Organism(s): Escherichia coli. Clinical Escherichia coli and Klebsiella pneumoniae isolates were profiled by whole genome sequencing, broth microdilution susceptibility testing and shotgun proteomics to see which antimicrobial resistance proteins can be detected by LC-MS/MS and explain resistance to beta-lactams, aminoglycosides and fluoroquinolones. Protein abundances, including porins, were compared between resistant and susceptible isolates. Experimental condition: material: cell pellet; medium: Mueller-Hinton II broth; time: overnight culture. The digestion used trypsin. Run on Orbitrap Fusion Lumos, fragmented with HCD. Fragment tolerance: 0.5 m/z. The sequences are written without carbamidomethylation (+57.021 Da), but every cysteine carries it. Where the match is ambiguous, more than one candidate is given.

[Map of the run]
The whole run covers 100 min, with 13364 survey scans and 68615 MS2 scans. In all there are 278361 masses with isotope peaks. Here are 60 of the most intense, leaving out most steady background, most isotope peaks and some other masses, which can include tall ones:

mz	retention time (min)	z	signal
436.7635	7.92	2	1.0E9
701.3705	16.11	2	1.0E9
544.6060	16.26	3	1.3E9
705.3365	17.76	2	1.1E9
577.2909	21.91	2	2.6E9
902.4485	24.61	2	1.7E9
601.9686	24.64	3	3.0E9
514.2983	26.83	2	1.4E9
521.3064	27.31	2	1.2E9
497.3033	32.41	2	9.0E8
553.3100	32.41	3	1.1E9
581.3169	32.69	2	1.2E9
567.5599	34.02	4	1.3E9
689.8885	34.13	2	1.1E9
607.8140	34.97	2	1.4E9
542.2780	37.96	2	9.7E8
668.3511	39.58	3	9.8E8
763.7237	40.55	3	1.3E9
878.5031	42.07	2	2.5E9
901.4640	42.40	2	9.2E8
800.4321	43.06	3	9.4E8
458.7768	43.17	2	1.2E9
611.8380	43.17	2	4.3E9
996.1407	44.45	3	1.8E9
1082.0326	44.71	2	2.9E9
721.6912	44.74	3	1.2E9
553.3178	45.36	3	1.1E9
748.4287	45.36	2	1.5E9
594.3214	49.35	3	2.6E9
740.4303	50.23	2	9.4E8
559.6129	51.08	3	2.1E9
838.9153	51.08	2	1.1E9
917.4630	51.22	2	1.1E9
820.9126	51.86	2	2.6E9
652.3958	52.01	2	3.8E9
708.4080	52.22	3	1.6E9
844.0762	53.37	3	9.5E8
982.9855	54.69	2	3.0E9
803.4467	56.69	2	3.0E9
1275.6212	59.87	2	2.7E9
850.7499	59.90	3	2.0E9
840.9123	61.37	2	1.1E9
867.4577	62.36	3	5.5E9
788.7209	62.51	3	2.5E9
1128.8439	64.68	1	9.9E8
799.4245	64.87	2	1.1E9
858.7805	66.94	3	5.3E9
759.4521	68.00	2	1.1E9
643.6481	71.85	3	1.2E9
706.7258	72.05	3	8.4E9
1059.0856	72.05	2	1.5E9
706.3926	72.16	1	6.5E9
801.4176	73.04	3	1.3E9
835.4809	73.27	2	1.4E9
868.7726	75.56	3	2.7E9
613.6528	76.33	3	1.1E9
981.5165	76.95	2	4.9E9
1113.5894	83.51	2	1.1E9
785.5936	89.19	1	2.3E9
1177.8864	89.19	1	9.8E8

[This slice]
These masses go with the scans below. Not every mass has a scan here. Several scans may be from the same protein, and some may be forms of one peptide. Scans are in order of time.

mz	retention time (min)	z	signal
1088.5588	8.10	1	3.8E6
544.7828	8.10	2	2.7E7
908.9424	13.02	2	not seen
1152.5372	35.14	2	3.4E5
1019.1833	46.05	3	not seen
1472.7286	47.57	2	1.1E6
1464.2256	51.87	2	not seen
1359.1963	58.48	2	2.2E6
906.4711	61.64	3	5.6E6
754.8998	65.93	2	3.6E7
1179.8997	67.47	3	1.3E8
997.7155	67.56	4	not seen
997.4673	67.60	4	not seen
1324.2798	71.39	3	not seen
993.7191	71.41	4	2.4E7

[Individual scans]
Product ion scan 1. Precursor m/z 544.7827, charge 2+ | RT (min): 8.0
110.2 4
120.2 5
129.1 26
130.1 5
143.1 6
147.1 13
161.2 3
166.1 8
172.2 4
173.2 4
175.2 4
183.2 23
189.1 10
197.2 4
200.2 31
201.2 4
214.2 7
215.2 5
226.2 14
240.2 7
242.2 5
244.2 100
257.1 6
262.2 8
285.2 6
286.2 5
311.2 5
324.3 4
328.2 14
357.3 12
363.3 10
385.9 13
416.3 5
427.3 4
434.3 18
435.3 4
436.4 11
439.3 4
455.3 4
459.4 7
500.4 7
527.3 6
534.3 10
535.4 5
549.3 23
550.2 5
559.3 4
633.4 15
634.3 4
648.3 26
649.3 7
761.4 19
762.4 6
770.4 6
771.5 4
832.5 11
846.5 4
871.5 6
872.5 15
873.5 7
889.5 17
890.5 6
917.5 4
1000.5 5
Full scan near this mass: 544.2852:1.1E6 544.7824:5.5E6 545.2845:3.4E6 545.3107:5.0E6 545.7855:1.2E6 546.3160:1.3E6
Interpreted peaks: y1 = 147.1 | y2 = 262.2 | y3 = 363.3 | y4 = 434.3 | y5 = 549.3 | y6 = 648.3 | y7 = 761.4 | y8 = 889.5 | b2 = 200.2 | b3 = 328.2 | y1-H2O = 129.1 | y2-H2O = 244.2 | y4-H2O = 416.3 | y8-H2O = 871.5 | y8-NH3 = 872.5 | y8-H2O(2+) = 436.4 | y9-NH3 = 1000.5 | b2-NH3 = 183.2 | b3-NH3 = 311.2 | a2 = 172.2 | y4+i = 435.3 | y5+i = 550.2 | y6+i = 649.3 | y7+i = 762.4 | y8-NH3+i = 873.5 | y8+i = 890.5
Proposed peptides:
- AQQIVDATDK | very high
From: Transaldolase B (talB, P0A871)

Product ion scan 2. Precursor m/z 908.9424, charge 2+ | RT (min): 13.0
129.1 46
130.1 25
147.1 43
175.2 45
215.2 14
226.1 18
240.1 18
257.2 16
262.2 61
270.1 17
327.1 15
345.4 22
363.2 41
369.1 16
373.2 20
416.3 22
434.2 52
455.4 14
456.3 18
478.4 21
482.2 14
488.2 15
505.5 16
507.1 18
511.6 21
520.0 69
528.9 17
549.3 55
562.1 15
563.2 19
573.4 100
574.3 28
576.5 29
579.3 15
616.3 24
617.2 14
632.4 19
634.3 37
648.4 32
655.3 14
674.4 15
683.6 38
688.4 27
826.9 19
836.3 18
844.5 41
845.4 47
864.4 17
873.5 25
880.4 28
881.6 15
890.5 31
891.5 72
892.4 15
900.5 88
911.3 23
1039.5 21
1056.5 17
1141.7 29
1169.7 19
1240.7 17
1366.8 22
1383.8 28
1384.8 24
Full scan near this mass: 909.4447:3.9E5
Relative to scan 1, this peptide measures about 728.32 Da heavier. Shared peaks include scan 1's y1, y2, y3, y4, y5 and y6. Shifted by that mass: scan 1's b3 to 1056.5 (b9 here).
Interpreted peaks: y1 = 147.1 | y2 = 262.2 | y3 = 363.2 | y4 = 434.2 | y5 = 549.3 | y6 = 648.4 | y15(2+) = 845.4 | b2 = 257.2 | b5 = 573.4 | b9 = 1056.5 | b9(2+) = 528.9 | b10 = 1169.7 | b12 = 1383.8 | y1-H2O = 129.1 | y4-H2O = 416.3 | b2-NH3 = 240.1 | b3-NH3 = 327.1 | b9-NH3 = 1039.5 | a11 = 1240.7 | b5+i = 574.3 | b12+i = 1384.8
Proposed peptides:
- QQSNDRAQQIVDATDK | very high
From: Transaldolase B (talB, P0A871)

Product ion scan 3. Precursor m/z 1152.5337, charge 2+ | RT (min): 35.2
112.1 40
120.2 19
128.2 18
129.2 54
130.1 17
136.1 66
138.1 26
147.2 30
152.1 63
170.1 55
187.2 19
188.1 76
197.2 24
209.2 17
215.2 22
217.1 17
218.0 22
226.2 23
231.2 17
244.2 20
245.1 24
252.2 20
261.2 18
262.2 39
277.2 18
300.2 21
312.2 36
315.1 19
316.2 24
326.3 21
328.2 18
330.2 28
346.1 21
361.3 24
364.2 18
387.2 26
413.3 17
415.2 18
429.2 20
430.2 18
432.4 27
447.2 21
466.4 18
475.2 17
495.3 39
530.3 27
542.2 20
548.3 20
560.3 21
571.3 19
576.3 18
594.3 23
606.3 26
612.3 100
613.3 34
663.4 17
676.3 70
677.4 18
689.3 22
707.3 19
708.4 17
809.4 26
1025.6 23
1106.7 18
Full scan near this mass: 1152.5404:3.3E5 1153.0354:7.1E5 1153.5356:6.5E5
Interpreted peaks: y1 = 147.2 | y2 = 262.2 | y3 = 361.3 | y4 = 432.4 | y6 = 676.3 | b2 = 215.2 | b5 = 560.3 | b6 = 707.3 | y1-H2O = 129.2 | y2-H2O = 244.2 | y2-NH3 = 245.1 | b2-H2O = 197.2 | b3-H2O = 326.3 | b4-H2O = 413.3 | b5-H2O = 542.2 | b6-H2O = 689.3 | a2 = 187.2 | a3 = 316.2 | imm F = 120.2 | y6+i = 677.4
Proposed peptides:
- ITESEFLWQHNQDPM(ox)AVDK | high
From: Transaldolase B (talB, P0A871)

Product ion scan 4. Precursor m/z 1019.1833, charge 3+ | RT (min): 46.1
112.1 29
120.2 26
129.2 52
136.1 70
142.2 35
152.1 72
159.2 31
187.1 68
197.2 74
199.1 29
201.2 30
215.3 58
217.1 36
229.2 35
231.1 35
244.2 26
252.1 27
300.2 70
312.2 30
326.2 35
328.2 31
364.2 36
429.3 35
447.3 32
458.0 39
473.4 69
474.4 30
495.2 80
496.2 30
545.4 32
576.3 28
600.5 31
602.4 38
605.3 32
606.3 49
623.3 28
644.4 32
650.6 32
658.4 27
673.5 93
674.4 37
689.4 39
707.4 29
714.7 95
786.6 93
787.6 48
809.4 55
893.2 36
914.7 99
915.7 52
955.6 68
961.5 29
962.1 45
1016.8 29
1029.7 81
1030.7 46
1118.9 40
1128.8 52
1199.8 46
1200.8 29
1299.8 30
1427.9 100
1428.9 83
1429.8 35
Relative to scan 3, this peptide measures about 751.48 Da heavier. Recurring here: scan 3's b2 and b6. Shifted by that mass: scan 3's y6 to 1427.9 (y13 here).
Interpreted peaks: y4 = 473.4 | y5 = 602.4 | y6 = 673.5 | y7 = 786.6 | y8 = 914.7 | y8(2+) = 458.0 | y9 = 1029.7 | y10 = 1128.8 | y11 = 1199.8 | y13 = 1427.9 | y13(2+) = 714.7 | y16(2+) = 893.2 | y17(2+) = 961.5 | y19(2+) = 1118.9 | b2 = 215.3 | b6 = 707.4 | y18-H2O(2+) = 1016.8 | b3-H2O = 326.2 | b6-H2O = 689.4 | a2 = 187.1 | imm F = 120.2 | imm W = 159.2 | y4+i = 474.4 | y6+i = 674.4 | y7+i = 787.6 | y8+i = 915.7 | y9+i = 1030.7 | y11+i = 1200.8 | y13+i = 1428.9
Proposed peptides:
- ITESEFLWQHNQDPMAVDKLAEGIRK | very high
From: Transaldolase B (talB, P0A871)

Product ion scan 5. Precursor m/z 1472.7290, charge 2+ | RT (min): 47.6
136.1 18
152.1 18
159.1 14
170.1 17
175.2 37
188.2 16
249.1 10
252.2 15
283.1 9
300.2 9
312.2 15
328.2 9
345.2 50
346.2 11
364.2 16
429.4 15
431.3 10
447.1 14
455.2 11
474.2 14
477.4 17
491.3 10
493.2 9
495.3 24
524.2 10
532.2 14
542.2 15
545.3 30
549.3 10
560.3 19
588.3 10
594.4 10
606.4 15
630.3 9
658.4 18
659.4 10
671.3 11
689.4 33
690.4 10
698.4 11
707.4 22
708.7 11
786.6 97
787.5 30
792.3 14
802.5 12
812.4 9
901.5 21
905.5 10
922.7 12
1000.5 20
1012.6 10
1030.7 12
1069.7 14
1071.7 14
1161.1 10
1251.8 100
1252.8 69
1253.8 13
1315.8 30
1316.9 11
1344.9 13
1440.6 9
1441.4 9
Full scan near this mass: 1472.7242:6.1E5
Interpreted peaks: y1 = 175.2 | y3 = 345.2 | y4 = 474.2 | y5 = 545.3 | y6 = 658.4 | y7 = 786.6 | y8 = 901.5 | y9 = 1000.5 | y10 = 1071.7 | y12 = 1315.8 | y16(2+) = 905.5 | b4 = 431.3 | b5 = 560.3 | b6 = 707.4 | y3-NH3 = 328.2 | b5-H2O = 542.2 | b6-H2O = 689.4 | b7-H2O = 802.5 | a5 = 532.2 | imm W = 159.1 | y6+i = 659.4 | b6-H2O+i = 690.4 | y7+i = 787.5 | y12+i = 1316.9
Proposed peptides:
- ITESEFLWQHNQDPM(ox)AVDKLAEGIR at M+1 | high
From: Transaldolase B (talB, P0A871)

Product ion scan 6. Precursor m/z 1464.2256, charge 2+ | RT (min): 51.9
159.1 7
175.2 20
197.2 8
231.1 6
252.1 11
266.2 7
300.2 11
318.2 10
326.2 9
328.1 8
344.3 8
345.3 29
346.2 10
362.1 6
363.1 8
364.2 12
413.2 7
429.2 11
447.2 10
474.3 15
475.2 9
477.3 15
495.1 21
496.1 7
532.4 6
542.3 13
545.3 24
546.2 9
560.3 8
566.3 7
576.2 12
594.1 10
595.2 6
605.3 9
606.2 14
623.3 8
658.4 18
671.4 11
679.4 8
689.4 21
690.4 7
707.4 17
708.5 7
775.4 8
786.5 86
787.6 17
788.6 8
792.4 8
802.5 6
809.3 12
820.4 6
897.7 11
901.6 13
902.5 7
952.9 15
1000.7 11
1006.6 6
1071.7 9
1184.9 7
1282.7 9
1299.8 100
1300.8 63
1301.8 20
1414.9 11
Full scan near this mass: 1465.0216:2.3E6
Relative to scan 4, the neutral mass is about 128.09 Da lighter. Shared peaks include that scan's b6. Shifted by that mass: scan 4's y4 to 345.3 (y3 here), y5 to 474.3 (y4 here), y6 to 545.3 (y5 here), y7 to 658.4 (y6 here), y8 to 786.5 (y7 here).
Interpreted peaks: y1 = 175.2 | y3 = 345.3 | y4 = 474.3 | y5 = 545.3 | y6 = 658.4 | y7 = 786.5 | y8 = 901.6 | y9 = 1000.7 | y10 = 1071.7 | y12 = 1299.8 | y13 = 1414.9 | y16(2+) = 897.7 | b3 = 344.3 | b5 = 560.3 | b6 = 707.4 | b7 = 820.4 | b8 = 1006.6 | y12-NH3 = 1282.7 | b2-H2O = 197.2 | b3-H2O = 326.2 | b4-H2O = 413.2 | b5-H2O = 542.3 | b6-H2O = 689.4 | b7-H2O = 802.5 | a5 = 532.4 | a6 = 679.4 | a7 = 792.4 | imm W = 159.1 | y5+i = 546.2 | b6-H2O+i = 690.4 | b6+i = 708.5 | y7+i = 787.6 | y8+i = 902.5 | y12+i = 1300.8
Proposed peptides:
- ITESEFLWQHNQDPMAVDKLAEGIR | very high
From: Transaldolase B (talB, P0A871)

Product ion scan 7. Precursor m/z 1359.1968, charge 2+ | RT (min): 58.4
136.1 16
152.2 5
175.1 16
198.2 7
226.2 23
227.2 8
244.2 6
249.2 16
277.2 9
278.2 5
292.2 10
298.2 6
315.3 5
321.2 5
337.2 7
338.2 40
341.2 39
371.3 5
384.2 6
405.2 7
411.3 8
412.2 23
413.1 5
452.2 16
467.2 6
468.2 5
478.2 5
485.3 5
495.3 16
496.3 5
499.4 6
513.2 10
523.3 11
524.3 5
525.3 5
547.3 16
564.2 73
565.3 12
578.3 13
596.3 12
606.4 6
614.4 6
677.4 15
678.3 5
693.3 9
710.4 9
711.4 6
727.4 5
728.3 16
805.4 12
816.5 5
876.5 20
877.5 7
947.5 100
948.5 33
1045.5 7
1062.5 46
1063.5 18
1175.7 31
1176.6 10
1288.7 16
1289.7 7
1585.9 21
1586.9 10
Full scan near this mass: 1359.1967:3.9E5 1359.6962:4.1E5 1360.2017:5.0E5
Interpreted peaks: y1 = 175.1 | y2 = 338.2 | y3 = 467.2 | y4 = 564.2 | y5 = 677.4 | y6 = 805.4 | y7 = 876.5 | y8 = 947.5 | y9 = 1062.5 | y10 = 1175.7 | y11 = 1288.7 | y14 = 1585.9 | b2 = 277.2 | b3 = 405.2 | b7 = 816.5 | y2-NH3 = 321.2 | y4-NH3 = 547.3 | y9-NH3 = 1045.5 | b4-NH3 = 485.3 | b6-H2O = 727.4 | b6-NH3 = 728.3 | a2 = 249.2 | imm Y = 136.1 | y4+i = 565.3 | y5+i = 678.3 | y7+i = 877.5 | y8+i = 948.5 | y9+i = 1063.5 | y10+i = 1176.6 | y11+i = 1289.7 | y14+i = 1586.9
Proposed peptides:
- LYQPQDATTNPSLILN(deam)AAQIPEYR | high
From: Transaldolase B (talB, P0A871)

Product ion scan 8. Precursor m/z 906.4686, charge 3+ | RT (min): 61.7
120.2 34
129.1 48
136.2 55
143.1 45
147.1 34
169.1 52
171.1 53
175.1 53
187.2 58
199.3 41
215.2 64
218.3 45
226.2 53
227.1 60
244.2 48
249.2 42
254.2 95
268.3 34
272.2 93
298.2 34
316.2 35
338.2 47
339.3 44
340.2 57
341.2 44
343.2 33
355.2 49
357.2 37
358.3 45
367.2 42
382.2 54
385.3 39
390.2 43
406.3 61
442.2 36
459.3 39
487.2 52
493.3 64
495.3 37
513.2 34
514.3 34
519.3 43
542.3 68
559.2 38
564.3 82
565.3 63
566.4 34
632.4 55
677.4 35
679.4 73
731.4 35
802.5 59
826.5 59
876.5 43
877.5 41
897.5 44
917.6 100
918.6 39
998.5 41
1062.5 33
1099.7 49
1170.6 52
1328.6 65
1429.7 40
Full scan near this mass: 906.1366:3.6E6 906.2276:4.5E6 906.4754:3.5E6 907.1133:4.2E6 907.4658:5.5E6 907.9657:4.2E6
Interpreted peaks: y1 = 175.1 | y2 = 338.2 | y4 = 564.3 | y5 = 677.4 | y7 = 876.5 | y9 = 1062.5 | b8 = 917.6 | b13 = 1429.7 | a2 = 249.2 | imm Y = 136.2 | b8+i = 918.6
Proposed peptides:
- LYQPQDATTNPSLILN(deam)AAQIPEYR | very low
- LYQPQDATTNPSLILNAAQ(deam)IPEYR | very low
- LYQPQDATTNPSLILNAAQIPEYR at M+1 | very low
- LYQ(deam)PQDATTNPSLILNAAQIPEYR | very low
From: Transaldolase B (talB, P0A871), if the peptide is right

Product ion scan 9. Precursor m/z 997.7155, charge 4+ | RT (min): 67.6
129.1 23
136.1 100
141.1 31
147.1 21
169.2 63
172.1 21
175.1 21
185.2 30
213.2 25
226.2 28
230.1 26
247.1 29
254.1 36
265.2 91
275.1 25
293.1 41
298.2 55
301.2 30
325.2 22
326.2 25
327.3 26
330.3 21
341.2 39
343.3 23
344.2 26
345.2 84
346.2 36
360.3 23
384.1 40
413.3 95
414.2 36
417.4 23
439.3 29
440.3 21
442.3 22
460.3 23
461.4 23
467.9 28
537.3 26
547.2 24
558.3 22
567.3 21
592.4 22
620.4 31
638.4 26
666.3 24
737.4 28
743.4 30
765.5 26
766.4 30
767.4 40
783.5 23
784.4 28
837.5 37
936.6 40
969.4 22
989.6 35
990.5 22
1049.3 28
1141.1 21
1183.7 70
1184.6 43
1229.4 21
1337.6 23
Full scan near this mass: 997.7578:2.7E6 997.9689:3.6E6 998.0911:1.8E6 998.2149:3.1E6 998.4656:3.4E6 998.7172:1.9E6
Interpreted peaks: y1 = 175.1 | y5 = 537.3 | y7 = 783.5 | y11(2+) = 638.4 | y20(2+) = 1229.4 | y22(2+) = 1337.6 | b2 = 293.1 | b19(2+) = 1049.3 | y6-H2O = 666.3 | y7-H2O = 765.5 | b2-H2O = 275.1 | a2 = 265.2 | imm Y = 136.1
Proposed peptides:
- EYAPAEDPGVVSVSEIYQYYKEHGYETVVM(ox)GASFR at M+1 | low
- EYAPAEDPGVVSVSEIYQ(deam)YYKEHGYETVVM(ox)GASFR | very low
The 1 Da shift has two readings: isotope or deamidation.
From: Transaldolase B (talB, P0A871), if the peptide is right

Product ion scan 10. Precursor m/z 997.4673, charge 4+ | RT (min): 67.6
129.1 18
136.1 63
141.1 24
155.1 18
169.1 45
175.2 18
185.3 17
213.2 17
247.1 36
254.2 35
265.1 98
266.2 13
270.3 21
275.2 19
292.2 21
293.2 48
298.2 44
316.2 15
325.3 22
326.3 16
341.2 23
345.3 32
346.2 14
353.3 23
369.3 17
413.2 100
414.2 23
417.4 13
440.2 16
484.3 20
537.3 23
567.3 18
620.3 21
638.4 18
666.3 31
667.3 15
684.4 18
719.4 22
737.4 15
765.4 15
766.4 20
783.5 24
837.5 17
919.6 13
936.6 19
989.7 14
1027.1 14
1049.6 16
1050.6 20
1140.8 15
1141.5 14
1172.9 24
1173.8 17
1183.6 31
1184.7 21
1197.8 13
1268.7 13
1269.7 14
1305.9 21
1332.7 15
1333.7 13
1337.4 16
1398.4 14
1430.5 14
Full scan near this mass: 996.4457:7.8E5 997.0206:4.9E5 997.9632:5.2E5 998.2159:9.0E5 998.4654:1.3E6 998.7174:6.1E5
Interpreted peaks: y1 = 175.2 | y5 = 537.3 | y6 = 684.4 | y7 = 783.5 | y11(2+) = 638.4 | y12 = 1332.7 | y17(2+) = 1027.1 | y19(2+) = 1172.9 | y22(2+) = 1337.4 | y24(2+) = 1430.5 | b2 = 293.2 | b19(2+) = 1049.6 | y7-H2O = 765.4 | b2-H2O = 275.2 | a2 = 265.1 | imm Y = 136.1 | y12+i = 1333.7
Proposed peptides:
- EYAPAEDPGVVSVSEIYQYYKEHGYETVVM(ox)GASFR | high
From: Transaldolase B (talB, P0A871)

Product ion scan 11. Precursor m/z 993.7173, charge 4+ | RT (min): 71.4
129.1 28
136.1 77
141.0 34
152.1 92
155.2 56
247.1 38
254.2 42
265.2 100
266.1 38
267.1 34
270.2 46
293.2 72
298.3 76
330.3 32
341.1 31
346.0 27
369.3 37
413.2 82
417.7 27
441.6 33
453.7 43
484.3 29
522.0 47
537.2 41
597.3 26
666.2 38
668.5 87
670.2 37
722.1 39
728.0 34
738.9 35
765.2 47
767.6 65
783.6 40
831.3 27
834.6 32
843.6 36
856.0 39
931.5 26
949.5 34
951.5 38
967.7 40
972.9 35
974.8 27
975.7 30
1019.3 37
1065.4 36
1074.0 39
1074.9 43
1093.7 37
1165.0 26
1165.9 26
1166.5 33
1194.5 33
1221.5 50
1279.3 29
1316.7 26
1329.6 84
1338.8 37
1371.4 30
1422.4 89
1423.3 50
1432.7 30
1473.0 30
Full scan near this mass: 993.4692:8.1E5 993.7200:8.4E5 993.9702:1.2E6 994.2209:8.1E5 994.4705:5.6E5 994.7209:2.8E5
Compared with scan 10, this peptide measures about 15.00 Da lighter. Shared peaks include that scan's b2 and y5. Shifted by that mass, divided by the ion's charge: that scan's y17(2+) to 1019.3, y22(2+) to 1329.6.
Interpreted peaks: y5 = 537.2 | y6 = 668.5 | y7 = 767.6 | y9 = 967.7 | y9(2+) = 484.3 | y12 = 1316.7 | y17(2+) = 1019.3 | y22(2+) = 1329.6 | b2 = 293.2 | a2 = 265.2 | y19(2+) or b31(3+) = 1165.0 | imm Y = 136.1
Proposed peptides:
- EYAPAEDPGVVSVSEIYQ(deam)YYKEHGYETVVMGASFR | low
- EYAPAEDPGVVSVSEIYQYYKEHGYETVVMGASFR at M+1 | very low
The 1 Da shift has two readings: isotope or deamidation.
From: Transaldolase B (talB, P0A871), if the peptide is right

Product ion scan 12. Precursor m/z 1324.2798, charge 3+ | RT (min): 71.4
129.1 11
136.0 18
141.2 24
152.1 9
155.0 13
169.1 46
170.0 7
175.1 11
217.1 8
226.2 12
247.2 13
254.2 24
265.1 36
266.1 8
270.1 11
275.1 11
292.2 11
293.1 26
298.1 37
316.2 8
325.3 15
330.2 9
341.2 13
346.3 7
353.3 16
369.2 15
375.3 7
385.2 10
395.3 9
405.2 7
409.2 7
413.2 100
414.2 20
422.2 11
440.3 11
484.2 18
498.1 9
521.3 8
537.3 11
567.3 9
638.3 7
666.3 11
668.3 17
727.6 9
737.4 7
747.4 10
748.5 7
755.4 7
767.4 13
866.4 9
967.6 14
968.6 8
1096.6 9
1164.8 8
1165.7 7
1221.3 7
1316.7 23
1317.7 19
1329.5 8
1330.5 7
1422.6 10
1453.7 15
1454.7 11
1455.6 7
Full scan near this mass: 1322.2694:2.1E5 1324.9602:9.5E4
Against scan 10, the neutral mass is about 16.02 Da lighter. Shared peaks include that scan's b2, y1 and y5. Moved by the same mass, divided by the ion's charge: that scan's y6 to 668.3, y7 to 767.4, y12 to 1316.7, y22(2+) to 1329.5, y24(2+) to 1422.6.
Interpreted peaks: y1 = 175.1 | y3 = 409.2 | y5 = 537.3 | y6 = 668.3 | y7 = 767.4 | y8 = 866.4 | y9 = 967.6 | y9(2+) = 484.2 | y10 = 1096.6 | y12 = 1316.7 | y13 = 1453.7 | y13(2+) = 727.6 | y22(2+) = 1329.5 | y24(2+) = 1422.6 | b2 = 293.1 | b2-H2O = 275.1 | b3-H2O = 346.3 | a2 = 265.1 | imm Y = 136.0 | y9+i = 968.6 | y12+i = 1317.7 | y13+i = 1454.7
Proposed peptides:
- EYAPAEDPGVVSVSEIYQYYKEHGYETVVMGASFR | high
From: Transaldolase B (talB, P0A871)

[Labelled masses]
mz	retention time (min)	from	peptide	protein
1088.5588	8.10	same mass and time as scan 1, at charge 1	AQQIVDATDK	talB
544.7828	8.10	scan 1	AQQIVDATDK	talB
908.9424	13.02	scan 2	QQSNDRAQQIVDATDK	talB
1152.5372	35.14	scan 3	ITESEFLWQHNQDPM(ox)AVDK	talB
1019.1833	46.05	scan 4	ITESEFLWQHNQDPMAVDKLAEGIRK	talB
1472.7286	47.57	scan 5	ITESEFLWQHNQDPM(ox)AVDKLAEGIR at M+1	talB
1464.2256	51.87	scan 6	ITESEFLWQHNQDPMAVDKLAEGIR	talB
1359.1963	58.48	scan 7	LYQPQDATTNPSLILN(deam)AAQIPEYR	talB
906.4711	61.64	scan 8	LYQPQDATTNPSLILN(deam)AAQIPEYR (only a guess)	talB, if the peptide is right
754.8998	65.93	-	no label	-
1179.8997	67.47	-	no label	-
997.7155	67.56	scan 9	EYAPAEDPGVVSVSEIYQYYKEHGYETVVM(ox)GASFR at M+1 (uncertain)	talB, if the peptide is right
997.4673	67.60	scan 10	EYAPAEDPGVVSVSEIYQYYKEHGYETVVM(ox)GASFR	talB
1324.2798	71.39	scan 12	EYAPAEDPGVVSVSEIYQYYKEHGYETVVMGASFR	talB
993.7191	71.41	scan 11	EYAPAEDPGVVSVSEIYQ(deam)YYKEHGYETVVMGASFR (uncertain)	talB, if the peptide is right

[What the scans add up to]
- Scans 1, 2, 3, 4, 5, 6, 7, 10 and 12: 7 peptides of Transaldolase B (talB, P0A871). These scans cover residues 26-49, 61-76, 194-228 and 276-301 of its 317 residues. Scans 8, 9 and 11 may belong here too.